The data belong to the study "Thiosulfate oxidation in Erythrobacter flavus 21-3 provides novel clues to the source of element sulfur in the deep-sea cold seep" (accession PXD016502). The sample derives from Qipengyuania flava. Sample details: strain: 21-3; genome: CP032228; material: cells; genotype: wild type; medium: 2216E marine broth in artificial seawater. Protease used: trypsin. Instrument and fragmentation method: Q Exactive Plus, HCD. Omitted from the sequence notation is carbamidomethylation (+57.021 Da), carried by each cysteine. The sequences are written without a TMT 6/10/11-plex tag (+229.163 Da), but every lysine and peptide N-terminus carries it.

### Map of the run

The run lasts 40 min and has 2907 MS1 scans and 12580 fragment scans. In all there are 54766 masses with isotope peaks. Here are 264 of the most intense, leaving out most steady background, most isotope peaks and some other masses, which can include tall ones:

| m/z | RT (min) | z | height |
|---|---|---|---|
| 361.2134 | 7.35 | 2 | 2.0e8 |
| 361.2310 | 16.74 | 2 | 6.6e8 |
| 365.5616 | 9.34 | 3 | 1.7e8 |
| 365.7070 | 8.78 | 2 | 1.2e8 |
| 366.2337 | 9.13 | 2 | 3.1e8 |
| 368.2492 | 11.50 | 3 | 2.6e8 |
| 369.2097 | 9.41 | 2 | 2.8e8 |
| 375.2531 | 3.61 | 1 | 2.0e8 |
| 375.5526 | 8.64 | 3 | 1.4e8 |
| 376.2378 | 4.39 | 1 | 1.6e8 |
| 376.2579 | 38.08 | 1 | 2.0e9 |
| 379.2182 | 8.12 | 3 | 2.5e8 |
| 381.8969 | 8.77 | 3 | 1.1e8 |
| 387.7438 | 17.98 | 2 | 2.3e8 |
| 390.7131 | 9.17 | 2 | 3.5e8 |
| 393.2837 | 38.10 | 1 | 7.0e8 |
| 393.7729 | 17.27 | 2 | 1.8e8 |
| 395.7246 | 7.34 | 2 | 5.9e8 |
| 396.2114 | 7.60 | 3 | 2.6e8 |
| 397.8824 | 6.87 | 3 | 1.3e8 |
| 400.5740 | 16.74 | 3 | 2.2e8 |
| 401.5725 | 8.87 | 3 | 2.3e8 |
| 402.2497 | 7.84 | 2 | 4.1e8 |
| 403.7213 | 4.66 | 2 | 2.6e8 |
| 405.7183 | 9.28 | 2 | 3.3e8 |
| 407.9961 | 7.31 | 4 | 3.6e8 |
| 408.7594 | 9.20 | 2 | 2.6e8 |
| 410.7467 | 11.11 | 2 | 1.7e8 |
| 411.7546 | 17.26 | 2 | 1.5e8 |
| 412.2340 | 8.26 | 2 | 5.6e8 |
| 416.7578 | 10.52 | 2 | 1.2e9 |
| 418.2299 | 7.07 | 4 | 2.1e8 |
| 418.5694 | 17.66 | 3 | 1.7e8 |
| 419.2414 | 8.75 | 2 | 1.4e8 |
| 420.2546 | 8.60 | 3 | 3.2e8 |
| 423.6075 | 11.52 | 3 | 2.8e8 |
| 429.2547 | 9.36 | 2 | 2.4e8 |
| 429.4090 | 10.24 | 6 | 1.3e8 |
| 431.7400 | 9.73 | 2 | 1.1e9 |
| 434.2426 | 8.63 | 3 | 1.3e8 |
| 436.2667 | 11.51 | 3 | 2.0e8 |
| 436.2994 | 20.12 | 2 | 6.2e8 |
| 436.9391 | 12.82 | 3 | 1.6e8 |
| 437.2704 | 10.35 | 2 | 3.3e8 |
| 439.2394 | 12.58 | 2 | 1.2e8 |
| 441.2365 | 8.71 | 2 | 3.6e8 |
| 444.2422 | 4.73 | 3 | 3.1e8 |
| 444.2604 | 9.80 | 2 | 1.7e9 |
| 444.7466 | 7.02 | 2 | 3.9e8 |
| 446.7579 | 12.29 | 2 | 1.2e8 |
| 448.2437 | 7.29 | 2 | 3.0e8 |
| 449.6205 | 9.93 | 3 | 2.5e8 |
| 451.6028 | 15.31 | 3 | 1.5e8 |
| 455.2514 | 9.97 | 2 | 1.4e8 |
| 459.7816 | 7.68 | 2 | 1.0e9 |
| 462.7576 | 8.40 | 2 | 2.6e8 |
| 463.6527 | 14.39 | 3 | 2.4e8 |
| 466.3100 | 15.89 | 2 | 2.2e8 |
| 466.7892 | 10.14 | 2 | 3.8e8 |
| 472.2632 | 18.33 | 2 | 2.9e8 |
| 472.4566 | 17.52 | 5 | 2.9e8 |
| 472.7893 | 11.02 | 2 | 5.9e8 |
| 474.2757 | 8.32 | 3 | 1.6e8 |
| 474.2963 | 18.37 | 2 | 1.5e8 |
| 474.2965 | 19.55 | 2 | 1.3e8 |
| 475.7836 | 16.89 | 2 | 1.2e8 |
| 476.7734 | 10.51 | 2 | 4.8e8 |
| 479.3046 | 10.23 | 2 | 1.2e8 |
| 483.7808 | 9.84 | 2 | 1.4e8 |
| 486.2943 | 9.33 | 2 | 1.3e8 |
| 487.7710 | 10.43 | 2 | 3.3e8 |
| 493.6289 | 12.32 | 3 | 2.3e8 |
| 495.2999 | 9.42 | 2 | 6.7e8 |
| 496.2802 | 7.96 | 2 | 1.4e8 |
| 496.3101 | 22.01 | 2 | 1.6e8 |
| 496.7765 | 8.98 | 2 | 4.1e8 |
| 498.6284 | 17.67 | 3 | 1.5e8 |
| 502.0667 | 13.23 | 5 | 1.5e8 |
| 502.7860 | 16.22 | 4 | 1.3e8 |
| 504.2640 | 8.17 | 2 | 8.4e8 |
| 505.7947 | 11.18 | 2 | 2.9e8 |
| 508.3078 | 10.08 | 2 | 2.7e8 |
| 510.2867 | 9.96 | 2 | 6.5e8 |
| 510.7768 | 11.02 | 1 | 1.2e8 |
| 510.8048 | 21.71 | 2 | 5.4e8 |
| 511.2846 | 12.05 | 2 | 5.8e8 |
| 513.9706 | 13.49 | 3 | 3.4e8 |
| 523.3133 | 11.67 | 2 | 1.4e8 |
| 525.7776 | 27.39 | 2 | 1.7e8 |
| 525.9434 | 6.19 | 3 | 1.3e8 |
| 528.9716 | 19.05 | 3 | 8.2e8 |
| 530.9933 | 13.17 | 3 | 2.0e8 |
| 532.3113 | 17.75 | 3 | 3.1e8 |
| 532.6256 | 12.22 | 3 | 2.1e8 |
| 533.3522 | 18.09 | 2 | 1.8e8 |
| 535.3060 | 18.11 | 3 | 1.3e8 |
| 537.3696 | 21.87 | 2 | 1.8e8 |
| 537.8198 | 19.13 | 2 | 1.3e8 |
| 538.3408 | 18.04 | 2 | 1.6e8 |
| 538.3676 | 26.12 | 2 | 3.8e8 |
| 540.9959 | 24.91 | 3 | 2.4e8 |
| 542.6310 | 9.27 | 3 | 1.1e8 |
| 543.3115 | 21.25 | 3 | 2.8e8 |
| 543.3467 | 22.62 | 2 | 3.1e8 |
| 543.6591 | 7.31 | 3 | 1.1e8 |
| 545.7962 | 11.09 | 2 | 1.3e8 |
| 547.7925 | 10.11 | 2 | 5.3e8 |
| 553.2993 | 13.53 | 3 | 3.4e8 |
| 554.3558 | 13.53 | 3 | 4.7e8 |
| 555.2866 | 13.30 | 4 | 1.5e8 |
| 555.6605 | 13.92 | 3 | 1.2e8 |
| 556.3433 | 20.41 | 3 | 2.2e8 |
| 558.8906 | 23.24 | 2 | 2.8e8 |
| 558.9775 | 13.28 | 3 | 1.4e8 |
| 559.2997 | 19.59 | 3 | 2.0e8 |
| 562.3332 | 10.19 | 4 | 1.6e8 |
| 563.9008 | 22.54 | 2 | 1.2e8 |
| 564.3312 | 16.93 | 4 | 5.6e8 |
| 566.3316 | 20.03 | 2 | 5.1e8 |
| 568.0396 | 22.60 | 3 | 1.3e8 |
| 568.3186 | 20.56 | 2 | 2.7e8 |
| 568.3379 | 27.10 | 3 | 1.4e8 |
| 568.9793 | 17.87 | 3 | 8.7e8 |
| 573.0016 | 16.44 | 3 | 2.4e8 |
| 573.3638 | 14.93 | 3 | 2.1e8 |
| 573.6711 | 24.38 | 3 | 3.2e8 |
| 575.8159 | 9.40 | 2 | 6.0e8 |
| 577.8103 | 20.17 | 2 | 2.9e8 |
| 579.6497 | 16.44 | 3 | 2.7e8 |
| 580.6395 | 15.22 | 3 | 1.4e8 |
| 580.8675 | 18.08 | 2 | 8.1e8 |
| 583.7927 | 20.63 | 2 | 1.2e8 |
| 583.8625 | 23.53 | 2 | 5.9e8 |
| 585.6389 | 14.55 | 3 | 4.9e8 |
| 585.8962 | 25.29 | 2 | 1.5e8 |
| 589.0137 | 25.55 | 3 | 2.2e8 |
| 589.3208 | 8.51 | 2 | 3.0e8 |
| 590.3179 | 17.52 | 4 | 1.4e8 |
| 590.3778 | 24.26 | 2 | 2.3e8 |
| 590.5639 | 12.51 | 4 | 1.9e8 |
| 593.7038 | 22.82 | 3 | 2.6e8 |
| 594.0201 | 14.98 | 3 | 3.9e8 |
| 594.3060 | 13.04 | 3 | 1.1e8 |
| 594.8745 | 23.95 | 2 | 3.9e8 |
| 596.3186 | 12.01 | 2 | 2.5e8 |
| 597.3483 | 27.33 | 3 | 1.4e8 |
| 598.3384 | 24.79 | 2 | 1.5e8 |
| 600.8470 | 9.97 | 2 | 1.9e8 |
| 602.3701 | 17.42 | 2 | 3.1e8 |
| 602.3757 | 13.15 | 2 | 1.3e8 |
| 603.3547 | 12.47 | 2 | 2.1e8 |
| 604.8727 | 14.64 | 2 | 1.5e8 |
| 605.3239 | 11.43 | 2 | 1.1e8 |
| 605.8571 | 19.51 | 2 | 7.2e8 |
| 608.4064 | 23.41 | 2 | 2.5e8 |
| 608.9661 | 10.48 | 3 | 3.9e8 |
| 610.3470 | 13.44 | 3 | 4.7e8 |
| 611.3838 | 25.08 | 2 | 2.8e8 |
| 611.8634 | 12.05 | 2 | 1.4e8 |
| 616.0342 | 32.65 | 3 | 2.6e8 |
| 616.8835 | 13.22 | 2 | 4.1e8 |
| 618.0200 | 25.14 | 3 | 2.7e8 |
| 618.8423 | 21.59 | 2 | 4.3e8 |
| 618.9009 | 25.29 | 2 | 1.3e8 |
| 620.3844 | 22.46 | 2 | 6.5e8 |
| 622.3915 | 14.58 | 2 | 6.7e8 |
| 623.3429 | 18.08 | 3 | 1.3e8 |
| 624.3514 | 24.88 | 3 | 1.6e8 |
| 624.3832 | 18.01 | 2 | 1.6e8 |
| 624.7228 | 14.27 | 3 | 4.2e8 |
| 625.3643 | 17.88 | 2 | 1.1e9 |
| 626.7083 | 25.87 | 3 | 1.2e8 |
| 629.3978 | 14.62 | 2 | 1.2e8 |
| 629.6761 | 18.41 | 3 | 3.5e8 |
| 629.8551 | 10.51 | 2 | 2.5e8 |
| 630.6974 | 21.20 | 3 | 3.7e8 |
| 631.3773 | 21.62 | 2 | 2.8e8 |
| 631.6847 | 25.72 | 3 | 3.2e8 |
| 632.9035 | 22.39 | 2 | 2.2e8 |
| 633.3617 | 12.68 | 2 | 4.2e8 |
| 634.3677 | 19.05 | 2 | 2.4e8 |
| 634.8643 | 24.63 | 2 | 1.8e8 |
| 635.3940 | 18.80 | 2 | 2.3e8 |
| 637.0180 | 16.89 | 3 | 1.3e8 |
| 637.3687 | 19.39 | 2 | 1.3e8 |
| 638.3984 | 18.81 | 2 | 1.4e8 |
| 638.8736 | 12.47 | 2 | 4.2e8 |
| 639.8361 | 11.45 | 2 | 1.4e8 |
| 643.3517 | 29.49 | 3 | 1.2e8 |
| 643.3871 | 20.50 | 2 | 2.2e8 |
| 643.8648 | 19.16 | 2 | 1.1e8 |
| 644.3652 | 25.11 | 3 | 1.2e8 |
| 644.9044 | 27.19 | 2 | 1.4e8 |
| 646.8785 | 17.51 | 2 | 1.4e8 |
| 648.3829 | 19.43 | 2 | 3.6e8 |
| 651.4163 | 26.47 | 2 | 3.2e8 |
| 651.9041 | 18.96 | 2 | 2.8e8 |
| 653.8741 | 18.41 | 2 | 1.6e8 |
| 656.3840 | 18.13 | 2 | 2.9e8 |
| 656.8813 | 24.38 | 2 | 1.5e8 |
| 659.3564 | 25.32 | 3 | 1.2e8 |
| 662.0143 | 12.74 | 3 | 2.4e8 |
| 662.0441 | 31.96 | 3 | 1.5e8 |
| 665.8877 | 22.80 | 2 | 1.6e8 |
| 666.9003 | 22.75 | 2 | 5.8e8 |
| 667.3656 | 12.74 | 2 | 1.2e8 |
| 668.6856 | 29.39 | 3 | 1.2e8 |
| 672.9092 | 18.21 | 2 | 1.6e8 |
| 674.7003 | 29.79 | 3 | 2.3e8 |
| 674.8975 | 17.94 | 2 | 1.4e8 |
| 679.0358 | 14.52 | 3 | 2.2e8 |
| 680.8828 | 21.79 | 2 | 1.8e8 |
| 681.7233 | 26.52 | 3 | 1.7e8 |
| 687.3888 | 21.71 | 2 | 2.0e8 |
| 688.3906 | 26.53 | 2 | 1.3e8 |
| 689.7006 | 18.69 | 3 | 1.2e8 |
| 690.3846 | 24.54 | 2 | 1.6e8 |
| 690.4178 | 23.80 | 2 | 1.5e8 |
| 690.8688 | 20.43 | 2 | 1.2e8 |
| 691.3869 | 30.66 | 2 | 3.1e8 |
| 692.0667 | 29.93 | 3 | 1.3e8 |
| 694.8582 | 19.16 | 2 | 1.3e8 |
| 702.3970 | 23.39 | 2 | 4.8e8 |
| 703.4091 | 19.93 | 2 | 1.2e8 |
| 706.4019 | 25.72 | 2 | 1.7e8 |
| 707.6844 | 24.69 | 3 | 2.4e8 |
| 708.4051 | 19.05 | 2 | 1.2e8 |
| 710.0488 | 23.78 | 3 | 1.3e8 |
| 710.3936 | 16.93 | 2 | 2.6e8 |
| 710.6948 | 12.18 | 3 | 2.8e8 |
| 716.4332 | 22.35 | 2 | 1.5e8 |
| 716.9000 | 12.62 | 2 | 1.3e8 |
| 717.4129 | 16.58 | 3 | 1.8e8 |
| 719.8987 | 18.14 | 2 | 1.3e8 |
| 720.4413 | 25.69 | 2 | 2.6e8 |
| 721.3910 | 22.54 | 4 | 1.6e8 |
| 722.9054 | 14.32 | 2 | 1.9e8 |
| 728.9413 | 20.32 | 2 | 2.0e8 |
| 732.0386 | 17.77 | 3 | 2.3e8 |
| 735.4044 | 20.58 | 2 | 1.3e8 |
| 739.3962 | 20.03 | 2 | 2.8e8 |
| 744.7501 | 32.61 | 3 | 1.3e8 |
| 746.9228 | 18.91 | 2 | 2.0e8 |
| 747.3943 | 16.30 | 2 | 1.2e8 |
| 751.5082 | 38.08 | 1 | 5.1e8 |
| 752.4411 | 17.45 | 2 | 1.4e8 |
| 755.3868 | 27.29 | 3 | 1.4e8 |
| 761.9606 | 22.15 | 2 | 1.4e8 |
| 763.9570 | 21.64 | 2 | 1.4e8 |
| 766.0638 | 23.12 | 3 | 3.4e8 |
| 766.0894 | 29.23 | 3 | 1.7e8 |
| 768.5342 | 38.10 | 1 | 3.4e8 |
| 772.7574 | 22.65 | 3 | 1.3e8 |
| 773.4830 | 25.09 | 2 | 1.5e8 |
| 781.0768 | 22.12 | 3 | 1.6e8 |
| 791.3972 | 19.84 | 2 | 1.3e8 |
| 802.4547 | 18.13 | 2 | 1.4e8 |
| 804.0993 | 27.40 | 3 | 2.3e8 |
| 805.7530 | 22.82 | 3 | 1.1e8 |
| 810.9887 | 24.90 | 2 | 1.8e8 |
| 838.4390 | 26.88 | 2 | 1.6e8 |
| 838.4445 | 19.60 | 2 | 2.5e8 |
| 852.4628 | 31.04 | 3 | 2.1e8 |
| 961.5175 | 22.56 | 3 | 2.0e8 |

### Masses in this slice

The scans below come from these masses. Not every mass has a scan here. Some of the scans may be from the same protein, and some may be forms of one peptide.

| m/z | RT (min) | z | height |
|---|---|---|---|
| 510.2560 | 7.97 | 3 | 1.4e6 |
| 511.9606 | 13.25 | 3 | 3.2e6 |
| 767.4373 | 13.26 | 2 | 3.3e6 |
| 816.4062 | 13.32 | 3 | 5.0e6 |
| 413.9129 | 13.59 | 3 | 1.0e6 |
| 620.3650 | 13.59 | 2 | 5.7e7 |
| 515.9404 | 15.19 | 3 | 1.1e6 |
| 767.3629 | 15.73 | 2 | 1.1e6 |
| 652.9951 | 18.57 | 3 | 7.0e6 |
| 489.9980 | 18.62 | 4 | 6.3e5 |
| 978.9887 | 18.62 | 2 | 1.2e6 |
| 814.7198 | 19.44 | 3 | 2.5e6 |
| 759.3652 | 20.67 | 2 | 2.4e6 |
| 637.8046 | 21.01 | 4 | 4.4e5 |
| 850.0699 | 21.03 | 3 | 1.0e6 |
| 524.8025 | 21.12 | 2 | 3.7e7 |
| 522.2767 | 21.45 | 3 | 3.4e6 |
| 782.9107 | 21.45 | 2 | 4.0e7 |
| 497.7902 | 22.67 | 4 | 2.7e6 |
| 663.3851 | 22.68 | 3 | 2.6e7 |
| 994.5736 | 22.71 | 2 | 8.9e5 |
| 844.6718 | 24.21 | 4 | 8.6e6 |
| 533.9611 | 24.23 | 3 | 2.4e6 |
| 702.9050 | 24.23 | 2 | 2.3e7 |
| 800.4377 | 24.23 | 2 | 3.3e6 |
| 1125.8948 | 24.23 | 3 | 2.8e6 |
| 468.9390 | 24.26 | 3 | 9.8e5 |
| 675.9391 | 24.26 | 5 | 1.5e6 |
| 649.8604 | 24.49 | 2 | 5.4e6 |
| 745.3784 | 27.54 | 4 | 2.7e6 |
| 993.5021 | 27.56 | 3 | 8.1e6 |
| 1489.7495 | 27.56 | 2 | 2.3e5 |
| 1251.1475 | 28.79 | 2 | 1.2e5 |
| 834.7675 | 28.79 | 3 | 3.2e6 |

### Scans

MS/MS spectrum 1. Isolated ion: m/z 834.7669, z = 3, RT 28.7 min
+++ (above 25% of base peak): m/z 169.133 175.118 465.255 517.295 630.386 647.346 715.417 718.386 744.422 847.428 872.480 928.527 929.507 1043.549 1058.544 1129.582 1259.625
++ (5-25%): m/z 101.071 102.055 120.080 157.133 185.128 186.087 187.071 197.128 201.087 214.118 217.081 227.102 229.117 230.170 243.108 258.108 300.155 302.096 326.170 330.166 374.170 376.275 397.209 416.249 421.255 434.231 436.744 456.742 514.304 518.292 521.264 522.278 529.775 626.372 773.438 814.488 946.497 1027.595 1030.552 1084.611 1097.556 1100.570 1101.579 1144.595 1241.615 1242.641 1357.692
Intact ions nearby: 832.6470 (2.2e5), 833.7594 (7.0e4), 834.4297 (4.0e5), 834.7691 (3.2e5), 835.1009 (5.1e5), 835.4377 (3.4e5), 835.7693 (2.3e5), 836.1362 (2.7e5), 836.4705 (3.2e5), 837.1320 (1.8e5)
Peptide: WTLNQGEALDTPVEAPEFVR as its M+1 isotope
Posterior probability: 0.99
Peak annotations:
- y1, 175.118
- y3, 421.255
- y5, 647.346
- y6, 718.386
- y7, 847.428
- y8, 946.497
- y9, 1043.549
- y9++, 522.278
- y10, 1144.595
- y11, 1259.625
- b1, 416.249
- b2, 517.295
- b4, 744.422
- b5, 872.480
- b6, 929.507
- b7, 1058.544
- b8, 1129.582
- b10, 1357.692
- y11-H2O, 1241.615
- a7, 1030.552
- a8, 1101.579
- AL-CO internal, 157.133
- PV-CO internal, 169.133
- AL internal, 185.128
- QG internal, 186.087
- GE internal, 187.071
- PV internal, 197.128
- EA internal, 201.087
- DT internal, 217.081
- PE internal, 227.102
- LD internal, 229.117
- NQ internal, 243.108
- GEA internal, 258.108
- ALD internal, 300.155
- PVE internal, 326.170
- LDT internal, 330.166
- PEF internal, 374.170
- PVEA internal, 397.209
- imm. Q, 101.071
- imm. E, 102.055
- imm. F, 120.080
- whole tag, 230.170

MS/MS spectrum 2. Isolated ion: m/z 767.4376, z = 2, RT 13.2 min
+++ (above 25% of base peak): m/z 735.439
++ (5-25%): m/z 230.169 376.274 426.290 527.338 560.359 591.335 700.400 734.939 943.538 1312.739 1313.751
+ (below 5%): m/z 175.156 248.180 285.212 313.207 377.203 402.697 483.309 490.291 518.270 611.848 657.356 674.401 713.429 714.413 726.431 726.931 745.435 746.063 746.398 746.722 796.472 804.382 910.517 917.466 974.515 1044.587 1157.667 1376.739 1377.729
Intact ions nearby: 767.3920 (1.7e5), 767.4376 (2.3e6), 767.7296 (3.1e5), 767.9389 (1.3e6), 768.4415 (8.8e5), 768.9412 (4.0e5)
Peptide: M[Oxidation]LTPTANPSK
Posterior probability: 0.99
Peak annotations:
- y1, 376.274
- y3, 560.359
- y4, 674.401
- y5, 745.435
- y7, 943.538
- y8, 1044.587
- y9, 1157.667
- b1, 377.203
- b2, 490.291
- b3, 591.335
- b7, 974.515
- b2-CH4SO, 426.290
- b3-CH4SO, 527.338
- b6-CH4SO, 796.472
- b7-CH4SO, 910.517
- precursor-CH4SO++, 735.439
- whole tag, 230.169

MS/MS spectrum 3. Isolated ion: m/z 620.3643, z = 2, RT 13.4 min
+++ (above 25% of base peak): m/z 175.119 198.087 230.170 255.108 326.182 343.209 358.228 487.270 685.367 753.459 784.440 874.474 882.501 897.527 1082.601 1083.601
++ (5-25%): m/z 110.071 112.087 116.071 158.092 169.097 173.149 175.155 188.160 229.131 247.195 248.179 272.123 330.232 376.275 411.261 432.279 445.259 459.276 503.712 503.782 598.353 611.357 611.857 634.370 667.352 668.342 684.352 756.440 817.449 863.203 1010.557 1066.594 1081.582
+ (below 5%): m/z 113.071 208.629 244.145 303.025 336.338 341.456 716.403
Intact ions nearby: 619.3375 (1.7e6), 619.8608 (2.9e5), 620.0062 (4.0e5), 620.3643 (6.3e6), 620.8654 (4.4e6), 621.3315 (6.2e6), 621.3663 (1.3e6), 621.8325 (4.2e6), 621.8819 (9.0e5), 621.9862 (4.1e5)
Peptide: QEPTVLPAR
Posterior probability: 0.99
Peak annotations:
- y1, 175.119
- y3, 343.209
- y7, 753.459
- y8, 882.501
- b1, 358.228
- b2, 487.270
- b4, 685.367
- b5, 784.440
- b6, 897.527
- y1-NH3, 158.092
- y2-NH3, 229.131
- y3-NH3, 326.182
- b4-NH3, 668.342
- a1, 330.232
- a2, 459.276
- a5, 756.440
- precursor-H2O++, 611.357
- precursor-NH3++, 611.857
- PA internal, 169.097
- PTVL internal, 411.261
- imm. R-NH3, 112.087
- whole tag, 230.170

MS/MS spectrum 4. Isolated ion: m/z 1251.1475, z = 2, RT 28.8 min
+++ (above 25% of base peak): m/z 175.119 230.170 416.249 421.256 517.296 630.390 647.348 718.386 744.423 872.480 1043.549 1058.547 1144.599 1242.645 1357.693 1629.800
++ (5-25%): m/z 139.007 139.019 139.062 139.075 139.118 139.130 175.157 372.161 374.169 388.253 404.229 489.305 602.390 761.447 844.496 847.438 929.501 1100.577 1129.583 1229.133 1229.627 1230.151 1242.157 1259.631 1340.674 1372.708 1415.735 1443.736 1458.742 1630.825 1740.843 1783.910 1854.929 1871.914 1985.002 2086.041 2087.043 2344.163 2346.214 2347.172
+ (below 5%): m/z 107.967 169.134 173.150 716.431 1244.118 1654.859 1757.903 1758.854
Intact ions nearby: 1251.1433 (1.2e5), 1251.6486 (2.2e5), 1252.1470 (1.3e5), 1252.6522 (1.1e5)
Peptide: WTLNQGEALDTPVEAPEFVR
Posterior probability: 0.99
Peak annotations:
- y1, 175.119
- y3, 421.256
- y5, 647.348
- y6, 718.386
- y9, 1043.549
- y10, 1144.599
- y11, 1259.631
- y12, 1372.708
- y13, 1443.736
- y15, 1629.800
- y17, 1871.914
- y18, 1985.002
- y19, 2086.041
- b1, 416.249
- b2, 517.296
- b4, 744.423
- b5, 872.480
- b6, 929.501
- b7, 1058.547
- b8, 1129.583
- b10, 1357.693
- b11, 1458.742
- b13, 1654.859
- b14, 1783.910
- b15, 1854.929
- y3-NH3, 404.229
- y16-NH3, 1740.843
- b10-NH3, 1340.674
- a1, 388.253
- a2, 489.305
- a3, 602.390
- a4, 716.431
- PEF internal, 374.169
- whole tag, 230.170
- y19 M+1, 2087.043

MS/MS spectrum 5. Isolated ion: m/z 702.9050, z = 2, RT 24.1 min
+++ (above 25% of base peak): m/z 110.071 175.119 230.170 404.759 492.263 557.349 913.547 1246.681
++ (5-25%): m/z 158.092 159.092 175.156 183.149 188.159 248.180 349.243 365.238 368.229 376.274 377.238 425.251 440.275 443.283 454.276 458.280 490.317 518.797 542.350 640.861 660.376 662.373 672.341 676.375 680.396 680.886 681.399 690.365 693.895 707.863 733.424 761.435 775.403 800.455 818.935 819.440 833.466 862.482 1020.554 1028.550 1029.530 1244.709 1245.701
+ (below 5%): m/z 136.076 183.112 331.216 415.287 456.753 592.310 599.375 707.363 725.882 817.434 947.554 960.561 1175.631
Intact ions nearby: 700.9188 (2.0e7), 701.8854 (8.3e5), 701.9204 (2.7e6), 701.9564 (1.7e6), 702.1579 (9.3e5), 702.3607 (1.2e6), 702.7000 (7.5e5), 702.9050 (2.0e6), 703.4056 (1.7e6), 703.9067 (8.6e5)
Peptide: FDIGVTTGPIR
Posterior probability: 0.99
Peak annotations:
- y1, 175.119
- y8, 800.455
- y9, 913.547
- b1, 377.238
- b2, 492.263
- b4, 662.373
- b5, 761.435
- b6, 862.482
- b8, 1020.554
- y1-NH3, 158.092
- y3-NH3, 368.229
- y4-NH3, 425.251
- a1, 349.243
- precursor-H2O++, 693.895
- whole tag, 230.170

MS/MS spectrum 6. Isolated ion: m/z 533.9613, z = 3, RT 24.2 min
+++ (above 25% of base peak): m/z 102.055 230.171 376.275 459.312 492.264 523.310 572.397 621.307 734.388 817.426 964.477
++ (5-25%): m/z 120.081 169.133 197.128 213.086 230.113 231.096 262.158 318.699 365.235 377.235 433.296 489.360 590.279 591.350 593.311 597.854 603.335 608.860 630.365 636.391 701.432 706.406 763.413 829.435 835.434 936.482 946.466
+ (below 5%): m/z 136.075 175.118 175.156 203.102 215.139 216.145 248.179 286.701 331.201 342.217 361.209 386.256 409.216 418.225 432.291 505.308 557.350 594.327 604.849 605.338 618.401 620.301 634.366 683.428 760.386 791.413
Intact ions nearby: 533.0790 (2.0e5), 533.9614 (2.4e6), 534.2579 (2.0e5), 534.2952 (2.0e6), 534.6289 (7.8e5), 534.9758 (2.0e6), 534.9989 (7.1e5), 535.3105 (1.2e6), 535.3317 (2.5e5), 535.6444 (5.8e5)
Peptide: FDEITEIM[Oxidation]K
Posterior probability: 0.99
Peak annotations:
- y1, 376.275
- y2, 523.310
- y2++, 262.158
- y3, 636.391
- y3++, 318.699
- b1, 377.235
- b2, 492.264
- b3, 621.307
- b4, 734.388
- b5, 835.434
- b6, 964.477
- y2-CH4SO, 459.312
- y3-CH4SO, 572.397
- y3-CH4SO++, 286.701
- y4-CH4SO, 701.432
- b5-H2O, 817.426
- b6-H2O, 946.466
- a3, 593.311
- a6, 936.482
- IT-H2O internal, 197.128
- TE-CO internal, 203.102
- TE-H2O internal, 213.086
- IT internal, 215.139
- TE internal, 231.096
- imm. E, 102.055
- imm. F, 120.081
- whole tag, 230.171

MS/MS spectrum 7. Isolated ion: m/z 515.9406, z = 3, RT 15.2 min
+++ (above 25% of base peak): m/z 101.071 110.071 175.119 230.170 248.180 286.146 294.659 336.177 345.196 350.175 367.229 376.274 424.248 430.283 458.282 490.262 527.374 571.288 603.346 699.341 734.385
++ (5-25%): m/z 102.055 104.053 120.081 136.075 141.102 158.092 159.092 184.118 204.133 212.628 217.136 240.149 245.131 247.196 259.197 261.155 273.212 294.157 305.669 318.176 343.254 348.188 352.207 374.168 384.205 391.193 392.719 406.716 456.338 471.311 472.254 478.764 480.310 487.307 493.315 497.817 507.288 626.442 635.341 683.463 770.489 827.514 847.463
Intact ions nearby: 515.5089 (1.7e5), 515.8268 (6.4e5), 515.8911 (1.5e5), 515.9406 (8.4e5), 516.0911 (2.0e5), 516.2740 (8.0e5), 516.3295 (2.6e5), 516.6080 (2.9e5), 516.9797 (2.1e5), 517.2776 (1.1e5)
Peptide: HGM[Oxidation]QLMLVTDR
Posterior probability: 0.99
Peak annotations:
- y1, 175.119
- y3, 391.193
- y4, 490.262
- y5, 603.346
- y6, 734.385
- y7, 847.463
- b1, 367.229
- b1++, 184.118
- b2, 424.248
- b2++, 212.628
- b3, 571.288
- b3++, 286.146
- b4, 699.341
- b4++, 350.175
- b5++, 406.716
- y1-NH3, 158.092
- y3-NH3, 374.168
- y4-H2O, 472.254
- b3-CH4SO, 507.288
- b4-CH4SO, 635.341
- LM-CO internal, 217.136
- LM internal, 245.131
- imm. Q, 101.071
- imm. M, 104.053
- imm. H, 110.071
- whole tag, 230.170

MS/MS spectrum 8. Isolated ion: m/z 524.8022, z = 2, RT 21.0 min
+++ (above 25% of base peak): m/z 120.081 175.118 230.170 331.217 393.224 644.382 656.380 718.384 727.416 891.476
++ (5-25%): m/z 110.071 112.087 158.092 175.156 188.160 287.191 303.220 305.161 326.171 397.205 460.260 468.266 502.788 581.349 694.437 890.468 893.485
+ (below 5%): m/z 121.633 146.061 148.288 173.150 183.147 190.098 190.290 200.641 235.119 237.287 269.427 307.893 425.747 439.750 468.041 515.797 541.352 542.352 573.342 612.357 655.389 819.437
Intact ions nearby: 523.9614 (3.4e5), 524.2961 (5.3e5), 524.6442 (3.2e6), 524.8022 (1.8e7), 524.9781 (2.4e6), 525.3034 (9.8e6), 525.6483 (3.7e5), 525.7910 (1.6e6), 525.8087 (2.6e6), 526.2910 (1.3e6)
Peptide: TPLDAFR
Posterior probability: 0.90
Peak annotations:
- y1, 175.118
- y3, 393.224
- y6, 718.384
- b1, 331.217
- b3, 541.352
- b4, 656.380
- b5, 727.416
- y1-NH3, 158.092
- y2-NH3, 305.161
- a1, 303.220
- precursor-H2O++, 515.797
- PLD internal, 326.171
- PLDA internal, 397.205
- imm. R-NH3, 112.087
- imm. F, 120.081
- whole tag, 230.170

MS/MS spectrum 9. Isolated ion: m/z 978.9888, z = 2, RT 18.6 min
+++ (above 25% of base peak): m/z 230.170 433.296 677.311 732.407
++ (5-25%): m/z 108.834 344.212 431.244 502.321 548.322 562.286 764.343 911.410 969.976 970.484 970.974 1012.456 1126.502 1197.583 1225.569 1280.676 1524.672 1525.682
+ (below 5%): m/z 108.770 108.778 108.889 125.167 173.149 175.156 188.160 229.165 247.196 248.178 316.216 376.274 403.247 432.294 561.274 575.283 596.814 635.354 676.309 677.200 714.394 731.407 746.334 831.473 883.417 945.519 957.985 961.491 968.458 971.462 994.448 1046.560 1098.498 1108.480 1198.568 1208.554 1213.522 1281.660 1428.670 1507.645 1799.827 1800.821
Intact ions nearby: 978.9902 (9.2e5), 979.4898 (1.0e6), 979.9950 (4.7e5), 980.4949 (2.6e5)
Peptide: NSMDSFTNVPSN[Deamidated]GK
Posterior probability: 0.99
Peak annotations:
- y1, 376.274
- y2, 433.296
- y3, 548.322
- y4, 635.354
- y5, 732.407
- y6, 831.473
- y7, 945.519
- y8, 1046.560
- y10, 1280.676
- b1, 344.212
- b2, 431.244
- b3, 562.286
- b4, 677.311
- b5, 764.343
- b6, 911.410
- b7, 1012.456
- b8, 1126.502
- b9, 1225.569
- b12, 1524.672
- y5-H2O, 714.394
- b5-H2O, 746.334
- b7-H2O, 994.448
- b8-H2O, 1108.480
- b12-NH3, 1507.645
- a1, 316.216
- a2, 403.247
- a6, 883.417
- a8, 1098.498
- precursor-H2O++, 969.976
- whole tag, 230.170
- precursor-H2O++ M+1, 970.484
- b12 M+1, 1525.682

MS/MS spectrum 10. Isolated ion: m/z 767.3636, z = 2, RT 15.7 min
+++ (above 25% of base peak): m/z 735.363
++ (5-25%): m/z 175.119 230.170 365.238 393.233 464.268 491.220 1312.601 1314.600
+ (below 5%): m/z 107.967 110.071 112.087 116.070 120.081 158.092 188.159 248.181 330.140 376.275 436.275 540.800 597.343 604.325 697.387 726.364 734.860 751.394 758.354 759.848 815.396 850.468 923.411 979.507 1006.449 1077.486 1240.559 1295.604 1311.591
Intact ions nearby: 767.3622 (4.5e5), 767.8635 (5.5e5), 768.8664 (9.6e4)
Peptide: YAM[Oxidation]GFVEGSGDR
Posterior probability: 0.99
Peak annotations:
- y1, 175.119
- y5, 491.220
- y9, 923.411
- b1, 393.233
- b2, 464.268
- b5, 815.396
- y1-NH3, 158.092
- y3-NH3, 330.140
- b4-CH4SO, 604.325
- b5-CH4SO, 751.394
- b6-CH4SO, 850.468
- b7-CH4SO, 979.507
- b11-CH4SO, 1295.604
- a1, 365.238
- a2, 436.275
- precursor-CH4SO++, 735.363
- precursor-H2O++, 758.354
- imm. R-NH3, 112.087
- imm. F, 120.081
- whole tag, 230.170

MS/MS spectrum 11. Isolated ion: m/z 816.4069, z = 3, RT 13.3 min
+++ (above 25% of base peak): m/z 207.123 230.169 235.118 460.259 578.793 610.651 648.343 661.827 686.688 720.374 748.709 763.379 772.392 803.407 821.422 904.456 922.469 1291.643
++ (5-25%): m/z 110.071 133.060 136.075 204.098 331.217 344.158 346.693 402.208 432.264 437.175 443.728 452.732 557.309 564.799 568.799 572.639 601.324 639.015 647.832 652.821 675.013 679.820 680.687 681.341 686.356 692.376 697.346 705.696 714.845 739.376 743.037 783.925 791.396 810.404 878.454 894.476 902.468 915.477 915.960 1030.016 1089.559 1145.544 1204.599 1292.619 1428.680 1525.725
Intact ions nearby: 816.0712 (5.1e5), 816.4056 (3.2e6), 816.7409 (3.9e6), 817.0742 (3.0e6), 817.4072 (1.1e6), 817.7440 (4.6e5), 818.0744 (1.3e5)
Peptide: TEPYTTPHSDKNIDGEAGG
Posterior probability: 0.99
Peak annotations:
- y2, 133.060
- y3, 204.098
- y9, 1089.559
- y10, 1204.599
- y11, 1291.643
- y12, 1428.680
- y12++, 714.845
- y13, 1525.725
- y13++, 763.379
- b1, 331.217
- b2, 460.259
- b3, 557.309
- b4, 720.374
- b5, 821.422
- b6, 922.469
- b8++, 578.793
- b10++, 679.820
- b12++, 915.477
- b5-H2O, 803.407
- b6-H2O, 904.456
- a2, 432.264
- a4, 692.376
- a6, 894.476
- precursor-H2O+++, 810.404
- PH-CO internal, 207.123
- PH internal, 235.118
- PHSD internal, 437.175
- imm. H, 110.071
- imm. Y, 136.075
- whole tag, 230.169

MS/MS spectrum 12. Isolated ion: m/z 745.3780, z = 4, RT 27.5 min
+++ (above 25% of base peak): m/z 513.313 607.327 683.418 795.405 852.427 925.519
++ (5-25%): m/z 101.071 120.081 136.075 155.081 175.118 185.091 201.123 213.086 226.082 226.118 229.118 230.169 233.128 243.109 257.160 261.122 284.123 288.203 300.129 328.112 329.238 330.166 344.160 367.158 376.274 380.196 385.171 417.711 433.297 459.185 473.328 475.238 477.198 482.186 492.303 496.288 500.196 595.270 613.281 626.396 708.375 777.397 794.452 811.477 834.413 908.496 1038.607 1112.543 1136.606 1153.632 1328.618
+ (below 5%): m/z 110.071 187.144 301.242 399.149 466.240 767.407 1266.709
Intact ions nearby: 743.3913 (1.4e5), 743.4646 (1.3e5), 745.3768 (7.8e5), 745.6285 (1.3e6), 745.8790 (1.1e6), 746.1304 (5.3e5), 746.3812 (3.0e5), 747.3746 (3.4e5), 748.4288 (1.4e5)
Peptide: VYDTSGPYTDPDATIDINQGLPQLR
Posterior probability: 0.99
Peak annotations:
- y1, 175.118
- y2, 288.203
- y4, 513.313
- y4++, 257.160
- y5, 626.396
- y6, 683.418
- y7, 811.477
- y8, 925.519
- y9, 1038.607
- y10, 1153.632
- y11, 1266.709
- b1, 329.238
- b2, 492.303
- b3, 607.327
- b4, 708.375
- b5, 795.405
- b6, 852.427
- b8, 1112.543
- b10, 1328.618
- y4-NH3, 496.288
- y7-NH3, 794.452
- y8-NH3, 908.496
- y10-NH3, 1136.606
- b5-H2O, 777.397
- b6-H2O, 834.413
- a1, 301.242
- a5, 767.407
- GP internal, 155.081
- DP-CO internal, 185.091
- ID-CO internal, 201.123
- DP internal, 213.086
- PQ internal, 226.118
- ID internal, 229.118
- PY-CO internal, 233.128
- NQ internal, 243.109
- PY internal, 261.122
- PDA internal, 284.123
- NQG internal, 300.129
- DPD internal, 328.112
- TID internal, 330.166
- PDAT internal, 385.171
- DPDA internal, 399.149
- PYTD internal, 477.198
- PDATID internal, 613.281
- imm. Q, 101.071
- imm. Y, 136.075
- whole tag, 230.169

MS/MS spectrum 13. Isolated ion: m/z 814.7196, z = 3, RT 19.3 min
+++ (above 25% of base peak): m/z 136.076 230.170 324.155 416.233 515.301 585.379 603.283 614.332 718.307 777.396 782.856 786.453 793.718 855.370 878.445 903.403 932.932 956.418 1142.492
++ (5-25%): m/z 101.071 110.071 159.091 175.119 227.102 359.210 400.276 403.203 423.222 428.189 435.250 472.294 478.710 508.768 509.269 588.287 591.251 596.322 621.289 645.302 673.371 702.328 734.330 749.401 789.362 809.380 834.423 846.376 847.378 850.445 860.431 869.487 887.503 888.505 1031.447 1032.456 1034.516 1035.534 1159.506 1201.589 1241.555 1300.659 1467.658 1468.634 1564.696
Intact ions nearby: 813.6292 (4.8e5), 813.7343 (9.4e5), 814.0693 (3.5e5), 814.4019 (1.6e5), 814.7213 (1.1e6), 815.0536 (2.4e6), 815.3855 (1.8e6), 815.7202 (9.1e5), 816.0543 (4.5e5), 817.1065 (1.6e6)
Peptide: ADPTYTPPEVWTHDAENGGR
Posterior probability: 0.99
Peak annotations:
- y1, 175.119
- y4, 403.203
- y6, 603.283
- y7, 718.307
- y8, 855.370
- y8++, 428.189
- y9, 956.418
- y9++, 478.710
- y10, 1142.492
- y11, 1241.555
- y11++, 621.289
- y13, 1467.658
- y13++, 734.330
- y14, 1564.696
- y14++, 782.856
- b2, 416.233
- b4, 614.332
- b5, 777.396
- b6, 878.445
- b9, 1201.589
- b10, 1300.659
- b4-H2O, 596.322
- b6-H2O, 860.431
- a5, 749.401
- a6, 850.445
- PE internal, 227.102
- PPE internal, 324.155
- PPEV internal, 423.222
- imm. H, 110.071
- imm. Y, 136.076
- imm. W, 159.091
- whole tag, 230.170

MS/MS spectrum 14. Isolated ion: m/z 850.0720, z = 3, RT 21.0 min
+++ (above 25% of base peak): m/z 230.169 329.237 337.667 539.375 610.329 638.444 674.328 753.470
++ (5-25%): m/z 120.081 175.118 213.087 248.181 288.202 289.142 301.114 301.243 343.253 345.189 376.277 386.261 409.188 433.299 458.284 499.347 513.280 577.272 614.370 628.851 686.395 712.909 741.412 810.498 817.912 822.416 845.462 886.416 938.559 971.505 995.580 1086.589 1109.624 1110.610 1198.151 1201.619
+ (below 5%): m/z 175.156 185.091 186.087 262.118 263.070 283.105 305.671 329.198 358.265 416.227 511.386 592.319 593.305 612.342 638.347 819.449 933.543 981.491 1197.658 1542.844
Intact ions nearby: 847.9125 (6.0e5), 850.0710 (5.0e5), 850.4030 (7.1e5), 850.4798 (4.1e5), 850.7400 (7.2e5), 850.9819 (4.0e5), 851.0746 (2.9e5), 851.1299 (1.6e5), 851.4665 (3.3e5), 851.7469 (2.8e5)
Peptide: VPLVDGQGNFGSM[Oxidation]DPDPPASM[Oxidation]R
Posterior probability: 0.99
Peak annotations:
- y1, 175.118
- y3, 409.188
- y5, 577.272
- y5++, 289.142
- y6, 674.328
- y6++, 337.667
- y8, 886.416
- b1, 329.237
- b3, 539.375
- b4, 638.444
- b5, 753.470
- b6, 810.498
- b7, 938.559
- b8, 995.580
- b9, 1109.624
- y3-CH4SO, 345.189
- y4-CH4SO, 416.227
- y5-CH4SO, 513.280
- y6-CH4SO, 610.329
- y6-CH4SO++, 305.671
- y8-CH4SO, 822.416
- a1, 301.243
- a3, 511.386
- DP-CO internal, 185.091
- GQ internal, 186.087
- DP internal, 213.087
- NF internal, 262.118
- M[Oxidation]D internal, 263.070
- DGQ internal, 301.114
- imm. F, 120.081
- whole tag, 230.169

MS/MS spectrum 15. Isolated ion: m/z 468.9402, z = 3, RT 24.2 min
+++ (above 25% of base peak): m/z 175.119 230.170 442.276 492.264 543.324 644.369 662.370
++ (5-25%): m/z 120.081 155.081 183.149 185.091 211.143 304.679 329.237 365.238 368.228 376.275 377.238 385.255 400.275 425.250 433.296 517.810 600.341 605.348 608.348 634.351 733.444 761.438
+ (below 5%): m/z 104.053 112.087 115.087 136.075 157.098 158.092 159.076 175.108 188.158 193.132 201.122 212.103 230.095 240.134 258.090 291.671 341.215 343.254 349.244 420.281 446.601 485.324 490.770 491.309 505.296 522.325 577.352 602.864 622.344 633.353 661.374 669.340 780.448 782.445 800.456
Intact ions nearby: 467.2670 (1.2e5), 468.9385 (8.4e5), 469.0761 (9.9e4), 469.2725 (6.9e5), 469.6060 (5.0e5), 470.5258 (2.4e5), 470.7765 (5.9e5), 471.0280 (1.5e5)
The same neutral mass as scan 5, in a different charge state and at about the same time. Shared peaks include that scan's b1, b2, b4, b5, y1 and y8.
Peptide: FDIGVTTGPIR
Posterior probability: 0.99
Peak annotations:
- y1, 175.119
- y3, 385.255
- y3++, 193.132
- y4, 442.276
- y5, 543.324
- y6, 644.369
- y8, 800.456
- b1, 377.238
- b2, 492.264
- b3, 605.348
- b4, 662.370
- b5, 761.438
- y1-NH3, 158.092
- y3-NH3, 368.228
- y4-NH3, 425.250
- y8-H2O, 782.445
- a1, 349.244
- a3, 577.352
- a5, 733.444
- GP internal, 155.081
- GV internal, 157.098
- TG internal, 159.076
- PI-CO internal, 183.149
- VT internal, 201.122
- PI internal, 211.143
- imm. R-NH3, 112.087
- imm. F, 120.081
- whole tag, 230.170

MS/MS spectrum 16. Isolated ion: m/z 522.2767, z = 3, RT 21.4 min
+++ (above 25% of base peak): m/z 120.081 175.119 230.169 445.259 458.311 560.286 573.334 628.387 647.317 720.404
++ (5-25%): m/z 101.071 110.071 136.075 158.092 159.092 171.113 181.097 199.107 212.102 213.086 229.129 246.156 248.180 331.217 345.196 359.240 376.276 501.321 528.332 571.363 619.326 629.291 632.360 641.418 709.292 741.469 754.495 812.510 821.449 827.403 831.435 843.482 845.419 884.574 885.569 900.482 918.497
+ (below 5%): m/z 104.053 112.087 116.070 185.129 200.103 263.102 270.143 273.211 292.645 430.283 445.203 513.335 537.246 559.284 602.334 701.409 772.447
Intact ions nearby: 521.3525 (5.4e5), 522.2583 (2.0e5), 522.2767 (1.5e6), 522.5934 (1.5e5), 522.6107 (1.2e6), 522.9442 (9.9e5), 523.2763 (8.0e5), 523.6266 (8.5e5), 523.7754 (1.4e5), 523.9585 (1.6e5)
Peptide: TNDSPTFDVLAR
Posterior probability: 0.99
Peak annotations:
- y1, 175.119
- y2, 246.156
- y3, 359.240
- y4, 458.311
- y5, 573.334
- y6, 720.404
- y7, 821.449
- y8, 918.497
- b1, 331.217
- b2, 445.259
- b3, 560.286
- b4, 647.317
- b6, 845.419
- y1-NH3, 158.092
- y2-NH3, 229.129
- y8-H2O, 900.482
- b6-H2O, 827.403
- a4, 619.326
- PT-CO internal, 171.113
- PT-H2O internal, 181.097
- LA internal, 185.129
- PT internal, 199.107
- FD internal, 263.102
- imm. R-NH3, 112.087
- imm. F, 120.081
- whole tag, 230.169

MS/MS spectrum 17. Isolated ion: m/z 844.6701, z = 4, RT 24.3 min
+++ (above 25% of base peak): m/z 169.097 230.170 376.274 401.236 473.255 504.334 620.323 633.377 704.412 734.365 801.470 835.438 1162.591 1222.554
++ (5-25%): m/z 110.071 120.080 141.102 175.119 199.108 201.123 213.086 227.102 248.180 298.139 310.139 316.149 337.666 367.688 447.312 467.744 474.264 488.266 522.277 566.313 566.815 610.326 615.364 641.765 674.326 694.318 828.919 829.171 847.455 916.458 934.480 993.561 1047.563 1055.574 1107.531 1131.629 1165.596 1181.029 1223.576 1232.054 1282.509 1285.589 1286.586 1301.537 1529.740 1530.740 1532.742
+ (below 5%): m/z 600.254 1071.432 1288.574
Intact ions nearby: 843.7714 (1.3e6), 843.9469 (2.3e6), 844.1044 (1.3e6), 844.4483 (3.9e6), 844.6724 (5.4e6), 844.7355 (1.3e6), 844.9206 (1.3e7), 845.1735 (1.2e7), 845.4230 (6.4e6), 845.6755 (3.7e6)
Peptide: DQFNLSLDPETAEQYHDQTLPAEGAK
Posterior probability: 0.99
Peak annotations:
- y1, 376.274
- y2, 447.312
- y3, 504.334
- y4, 633.377
- y5, 704.412
- y6, 801.470
- y6++, 401.236
- b2, 473.255
- b3, 620.323
- b4, 734.365
- b5, 847.455
- b6, 934.480
- b7, 1047.563
- b8, 1162.591
- y4-H2O, 615.364
- b19-H2O++, 1222.554
- PA-CO internal, 141.102
- PA internal, 169.097
- PE-CO internal, 199.108
- LS internal, 201.123
- DP internal, 213.086
- PE internal, 227.102
- PAE internal, 298.139
- SLD internal, 316.149
- imm. H, 110.071
- imm. F, 120.080
- whole tag, 230.170

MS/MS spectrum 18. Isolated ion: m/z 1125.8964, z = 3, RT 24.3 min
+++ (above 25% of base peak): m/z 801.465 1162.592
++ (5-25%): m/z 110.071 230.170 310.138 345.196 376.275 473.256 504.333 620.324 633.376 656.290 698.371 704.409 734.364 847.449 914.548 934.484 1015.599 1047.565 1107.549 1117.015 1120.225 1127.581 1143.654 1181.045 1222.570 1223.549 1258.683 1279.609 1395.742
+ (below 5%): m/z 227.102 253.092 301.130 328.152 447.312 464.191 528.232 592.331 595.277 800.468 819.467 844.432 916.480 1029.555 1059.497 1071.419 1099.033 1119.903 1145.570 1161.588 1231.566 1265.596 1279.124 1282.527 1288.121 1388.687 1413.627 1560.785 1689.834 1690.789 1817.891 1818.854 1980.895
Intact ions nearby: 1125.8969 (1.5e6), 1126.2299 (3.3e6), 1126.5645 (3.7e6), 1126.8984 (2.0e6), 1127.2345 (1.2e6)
The same neutral mass as scan 17, at another charge and at about the same time. Recurring here: scan 17's b7, b8, y1, y2, y3, y4, y5 and y6.
Peptide: DQFNLSLDPETAEQYHDQTLPAEGAK
Posterior probability: 0.99
Peak annotations:
- y1, 376.275
- y2, 447.312
- y3, 504.333
- y4, 633.376
- y5, 704.409
- y6, 801.465
- y7, 914.548
- y8, 1015.599
- y9, 1143.654
- y10, 1258.683
- y11, 1395.742
- y11++, 698.371
- y18++, 1107.549
- b1, 345.196
- b2, 473.256
- b3, 620.324
- b4, 734.364
- b5, 847.449
- b6, 934.484
- b7, 1047.565
- b8, 1162.592
- b10, 1388.687
- b12, 1560.785
- b16++, 1059.497
- b17++, 1117.015
- b18++, 1181.045
- b19++, 1231.566
- y18-NH3++, 1099.033
- b6-H2O, 916.480
- b7-H2O, 1029.555
- b8-NH3, 1145.570
- b19-H2O++, 1222.570
- a3, 592.331
- precursor-NH3+++, 1120.225
- PE internal, 227.102
- HD internal, 253.092
- YH internal, 301.130
- PET-H2O internal, 310.138
- PET internal, 328.152
- PETAE internal, 528.232
- PETAEQ internal, 656.290
- imm. H, 110.071
- whole tag, 230.170

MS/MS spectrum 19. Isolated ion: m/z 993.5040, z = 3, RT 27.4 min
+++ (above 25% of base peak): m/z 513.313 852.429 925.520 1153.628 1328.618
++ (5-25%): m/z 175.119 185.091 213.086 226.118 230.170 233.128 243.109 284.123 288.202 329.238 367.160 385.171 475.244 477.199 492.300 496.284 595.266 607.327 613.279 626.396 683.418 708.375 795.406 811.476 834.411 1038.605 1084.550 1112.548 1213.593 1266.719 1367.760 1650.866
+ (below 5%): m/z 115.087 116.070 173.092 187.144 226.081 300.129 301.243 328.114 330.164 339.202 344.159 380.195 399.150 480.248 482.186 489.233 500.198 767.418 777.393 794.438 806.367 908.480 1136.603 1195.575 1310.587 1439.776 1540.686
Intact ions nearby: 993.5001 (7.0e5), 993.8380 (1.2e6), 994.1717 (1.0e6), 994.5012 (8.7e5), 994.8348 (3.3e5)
Same neutral mass as scan 12, at another charge and at about the same time. Shared peaks include scan 12's y4, y5, y6, y7, y8, y9, y10 and y11.
Peptide: VYDTSGPYTDPDATIDINQGLPQLR
Posterior probability: 0.99
Peak annotations:
- y1, 175.119
- y2, 288.202
- y4, 513.313
- y5, 626.396
- y6, 683.418
- y7, 811.476
- y8, 925.520
- y9, 1038.605
- y10, 1153.628
- y11, 1266.719
- y12, 1367.760
- y15, 1650.866
- b1, 329.238
- b2, 492.300
- b3, 607.327
- b4, 708.375
- b5, 795.406
- b6, 852.429
- b8, 1112.548
- b9, 1213.593
- b10, 1328.618
- b12, 1540.686
- y4-NH3, 496.284
- y10-NH3, 1136.603
- b5-H2O, 777.393
- b6-H2O, 834.411
- b9-H2O, 1195.575
- a1, 301.243
- a8, 1084.550
- AT internal, 173.092
- DP-CO internal, 185.091
- DP internal, 213.086
- PQ internal, 226.118
- NQ internal, 243.109
- PDA internal, 284.123
- NQG internal, 300.129
- DPD internal, 328.114
- TID internal, 330.164
- LPQ internal, 339.202
- PDAT internal, 385.171
- DPDA internal, 399.150
- PYTD internal, 477.199
- PDATID internal, 613.279
- whole tag, 230.170

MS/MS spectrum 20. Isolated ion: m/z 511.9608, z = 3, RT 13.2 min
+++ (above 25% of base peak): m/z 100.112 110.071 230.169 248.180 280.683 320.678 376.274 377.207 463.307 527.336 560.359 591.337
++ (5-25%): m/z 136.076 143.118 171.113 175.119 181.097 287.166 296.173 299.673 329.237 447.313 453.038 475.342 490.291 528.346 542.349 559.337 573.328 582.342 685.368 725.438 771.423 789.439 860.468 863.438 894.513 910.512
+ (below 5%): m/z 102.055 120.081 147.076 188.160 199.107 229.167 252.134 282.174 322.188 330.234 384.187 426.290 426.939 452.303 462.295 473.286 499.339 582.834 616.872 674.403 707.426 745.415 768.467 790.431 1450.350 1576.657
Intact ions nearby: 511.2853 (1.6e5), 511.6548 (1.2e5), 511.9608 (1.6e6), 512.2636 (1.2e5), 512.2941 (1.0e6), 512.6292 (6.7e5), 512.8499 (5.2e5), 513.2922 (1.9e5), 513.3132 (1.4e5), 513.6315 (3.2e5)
Same neutral mass as scan 2, in a different charge state and at about the same time. Recurring here: scan 2's b1, b2, b3, y1, y3 and y4.
Peptide: M[Oxidation]LTPTANPSK
Posterior probability: 0.99
Peak annotations:
- y1, 376.274
- y2, 463.307
- y3, 560.359
- y3++, 280.683
- y4, 674.403
- b1, 377.207
- b2, 490.291
- b3, 591.337
- b5, 789.439
- b6, 860.468
- y3-H2O, 542.349
- b2-CH4SO, 426.290
- b3-CH4SO, 527.336
- b3-H2O, 573.328
- b5-CH4SO, 725.438
- b5-H2O, 771.423
- b7-CH4SO, 910.512
- a2, 462.295
- TP-CO internal, 171.113
- TP-H2O internal, 181.097
- TP internal, 199.107
- PTAN internal, 384.187
- whole tag, 230.169

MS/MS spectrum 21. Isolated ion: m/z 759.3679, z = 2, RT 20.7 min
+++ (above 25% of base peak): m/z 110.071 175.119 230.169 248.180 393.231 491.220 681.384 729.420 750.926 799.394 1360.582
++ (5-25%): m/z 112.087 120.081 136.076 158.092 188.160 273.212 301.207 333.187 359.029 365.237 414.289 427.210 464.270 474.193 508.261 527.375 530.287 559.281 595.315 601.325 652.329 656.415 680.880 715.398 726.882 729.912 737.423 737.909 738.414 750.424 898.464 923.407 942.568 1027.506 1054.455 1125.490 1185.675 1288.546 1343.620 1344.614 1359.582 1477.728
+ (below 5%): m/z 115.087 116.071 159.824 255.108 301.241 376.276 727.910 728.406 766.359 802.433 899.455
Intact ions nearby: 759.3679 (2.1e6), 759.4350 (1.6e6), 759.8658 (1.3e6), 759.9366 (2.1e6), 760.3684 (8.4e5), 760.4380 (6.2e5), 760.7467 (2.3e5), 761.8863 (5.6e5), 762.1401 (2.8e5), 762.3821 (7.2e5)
Compared with scan 10, this peptide measures about 15.99 Da lighter. Recurring here: scan 10's b1, b2, y1, y5 and y9. Moved by the same mass: scan 10's b5 to 799.394.
Peptide: YAMGFVEGSGDR
Posterior probability: 0.99
Peak annotations:
- y1, 175.119
- y5, 491.220
- y9, 923.407
- y10, 1054.455
- y11, 1125.490
- b1, 393.231
- b2, 464.270
- b3, 595.315
- b4, 652.329
- b5, 799.394
- b6, 898.464
- b7, 1027.506
- b11, 1343.620
- y1-NH3, 158.092
- y5-NH3, 474.193
- a1, 365.237
- imm. R-NH3, 112.087
- imm. F, 120.081
- imm. Y, 136.076
- whole tag, 230.169

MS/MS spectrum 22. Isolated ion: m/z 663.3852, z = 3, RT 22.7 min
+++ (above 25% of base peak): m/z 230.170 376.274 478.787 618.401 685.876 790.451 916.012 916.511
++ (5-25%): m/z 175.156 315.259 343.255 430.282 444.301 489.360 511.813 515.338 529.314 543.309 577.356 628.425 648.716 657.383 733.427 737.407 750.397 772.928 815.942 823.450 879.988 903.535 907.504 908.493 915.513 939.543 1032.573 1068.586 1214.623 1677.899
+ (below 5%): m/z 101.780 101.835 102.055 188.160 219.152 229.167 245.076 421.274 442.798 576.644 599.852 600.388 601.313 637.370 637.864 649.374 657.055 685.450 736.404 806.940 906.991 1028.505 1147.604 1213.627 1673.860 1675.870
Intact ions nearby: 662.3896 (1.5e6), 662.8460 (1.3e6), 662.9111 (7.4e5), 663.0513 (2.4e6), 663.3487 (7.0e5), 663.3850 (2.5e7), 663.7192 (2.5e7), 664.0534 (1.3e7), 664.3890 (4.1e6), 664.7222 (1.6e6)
Peptide: LTALGRDEIGDELK
Posterior probability: 0.99
Peak annotations:
- y1, 376.274
- y2, 489.360
- y3, 618.401
- y4, 733.427
- y5, 790.451
- y6, 903.535
- y7, 1032.573
- y8, 1147.604
- y11++, 737.407
- y12++, 772.928
- y13++, 823.450
- b1, 343.255
- b2, 444.301
- b3, 515.338
- b4, 628.425
- b5, 685.450
- b6++, 421.274
- b7++, 478.787
- b8++, 543.309
- b9++, 599.852
- b11++, 685.876
- b12++, 750.397
- b13++, 806.940
- y3-H2O, 600.388
- b7-NH3, 939.543
- b8-NH3, 1068.586
- a1, 315.259
- precursor-H2O+++, 657.383
- DE internal, 245.076
- imm. E, 102.055
- whole tag, 230.170

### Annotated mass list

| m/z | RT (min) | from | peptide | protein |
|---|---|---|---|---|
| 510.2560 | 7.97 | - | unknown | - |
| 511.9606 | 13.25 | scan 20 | M[Oxidation]LTPTANPSK | Lipoprotein (A0A3T1CFR9) |
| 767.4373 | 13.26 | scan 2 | M[Oxidation]LTPTANPSK | Lipoprotein (A0A3T1CFR9) |
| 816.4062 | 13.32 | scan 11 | TEPYTTPHSDKNIDGEAGG | gyrA |
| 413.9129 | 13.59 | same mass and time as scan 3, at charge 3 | QEPTVLPAR | gyrA |
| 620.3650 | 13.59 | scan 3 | QEPTVLPAR | gyrA |
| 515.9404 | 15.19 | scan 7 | HGM[Oxidation]QLMLVTDR | gyrA |
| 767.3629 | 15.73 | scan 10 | YAM[Oxidation]GFVEGSGDR | gyrA |
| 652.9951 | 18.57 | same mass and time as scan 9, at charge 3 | NSMDSFTNVPSN[Deamidated]GK | gyrA |
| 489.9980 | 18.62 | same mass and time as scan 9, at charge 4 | NSMDSFTNVPSN[Deamidated]GK | gyrA |
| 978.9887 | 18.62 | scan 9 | NSMDSFTNVPSN[Deamidated]GK | gyrA |
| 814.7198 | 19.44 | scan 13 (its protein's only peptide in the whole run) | ADPTYTPPEVWTHDAENGGR | Glutathione-dependent disulfide-bond oxidoreductase (A0A5P6NC00) (rests on one peptide) |
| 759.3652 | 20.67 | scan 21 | YAMGFVEGSGDR | gyrA |
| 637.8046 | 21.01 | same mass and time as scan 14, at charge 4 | VPLVDGQGNFGSM[Oxidation]DPDPPASM[Oxidation]R | gyrA |
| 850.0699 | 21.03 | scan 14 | VPLVDGQGNFGSM[Oxidation]DPDPPASM[Oxidation]R | gyrA |
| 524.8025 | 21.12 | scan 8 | TPLDAFR | gyrA |
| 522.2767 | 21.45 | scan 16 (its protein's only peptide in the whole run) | TNDSPTFDVLAR | Protein-tyrosine-phosphatase (A0A3T1CK36) (rests on one peptide) |
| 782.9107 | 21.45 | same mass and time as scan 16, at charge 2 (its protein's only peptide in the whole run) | TNDSPTFDVLAR | Protein-tyrosine-phosphatase (A0A3T1CK36) (rests on one peptide) |
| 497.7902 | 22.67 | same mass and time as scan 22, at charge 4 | LTALGRDEIGDELK | gyrA |
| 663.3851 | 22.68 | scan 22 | LTALGRDEIGDELK | gyrA |
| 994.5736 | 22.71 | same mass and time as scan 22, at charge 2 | LTALGRDEIGDELK | gyrA |
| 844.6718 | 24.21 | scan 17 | DQFNLSLDPETAEQYHDQTLPAEGAK | thiC |
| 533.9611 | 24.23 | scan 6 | FDEITEIM[Oxidation]K | thiC |
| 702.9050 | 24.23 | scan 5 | FDIGVTTGPIR | thiC |
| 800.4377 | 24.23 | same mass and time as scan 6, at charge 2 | FDEITEIM[Oxidation]K | thiC |
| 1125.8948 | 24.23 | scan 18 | DQFNLSLDPETAEQYHDQTLPAEGAK | thiC |
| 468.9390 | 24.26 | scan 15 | FDIGVTTGPIR | thiC |
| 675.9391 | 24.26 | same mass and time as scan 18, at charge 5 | DQFNLSLDPETAEQYHDQTLPAEGAK | thiC |
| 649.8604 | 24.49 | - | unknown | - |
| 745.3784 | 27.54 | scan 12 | VYDTSGPYTDPDATIDINQGLPQLR | thiC |
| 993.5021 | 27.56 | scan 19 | VYDTSGPYTDPDATIDINQGLPQLR | thiC |
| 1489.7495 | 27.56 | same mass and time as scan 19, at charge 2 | VYDTSGPYTDPDATIDINQGLPQLR | thiC |
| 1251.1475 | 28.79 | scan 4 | WTLNQGEALDTPVEAPEFVR | Lipoprotein (A0A3T1CFR9) |
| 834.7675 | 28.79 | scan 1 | WTLNQGEALDTPVEAPEFVR as its M+1 isotope | Lipoprotein (A0A3T1CFR9) |

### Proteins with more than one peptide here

- Scans 1, 2, 4 and 20: 2 peptides of Lipoprotein (EKJ_06100, A0A3T1CFR9, Qipengyuania flava). These scans cover residues 28-37 and 136-155 of its 233 residues.
- Scans 3, 7, 8, 9, 10, 11, 14, 21 and 22: 8 peptides of DNA gyrase subunit A (gyrA, A0A3T1CIX4, Qipengyuania flava). These scans cover residues 110-131, 164-172, 467-480, 553-559, 662-687, 839-849 and 927-945 of its 945 residues.
- Scans 5, 6, 12, 15, 17, 18 and 19: 4 peptides of Phosphomethylpyrimidine synthase (thiC, A0A5P6N7G3, Qipengyuania flava). These scans cover residues 8-18, 51-75, 352-360 and 527-552 of its 627 residues.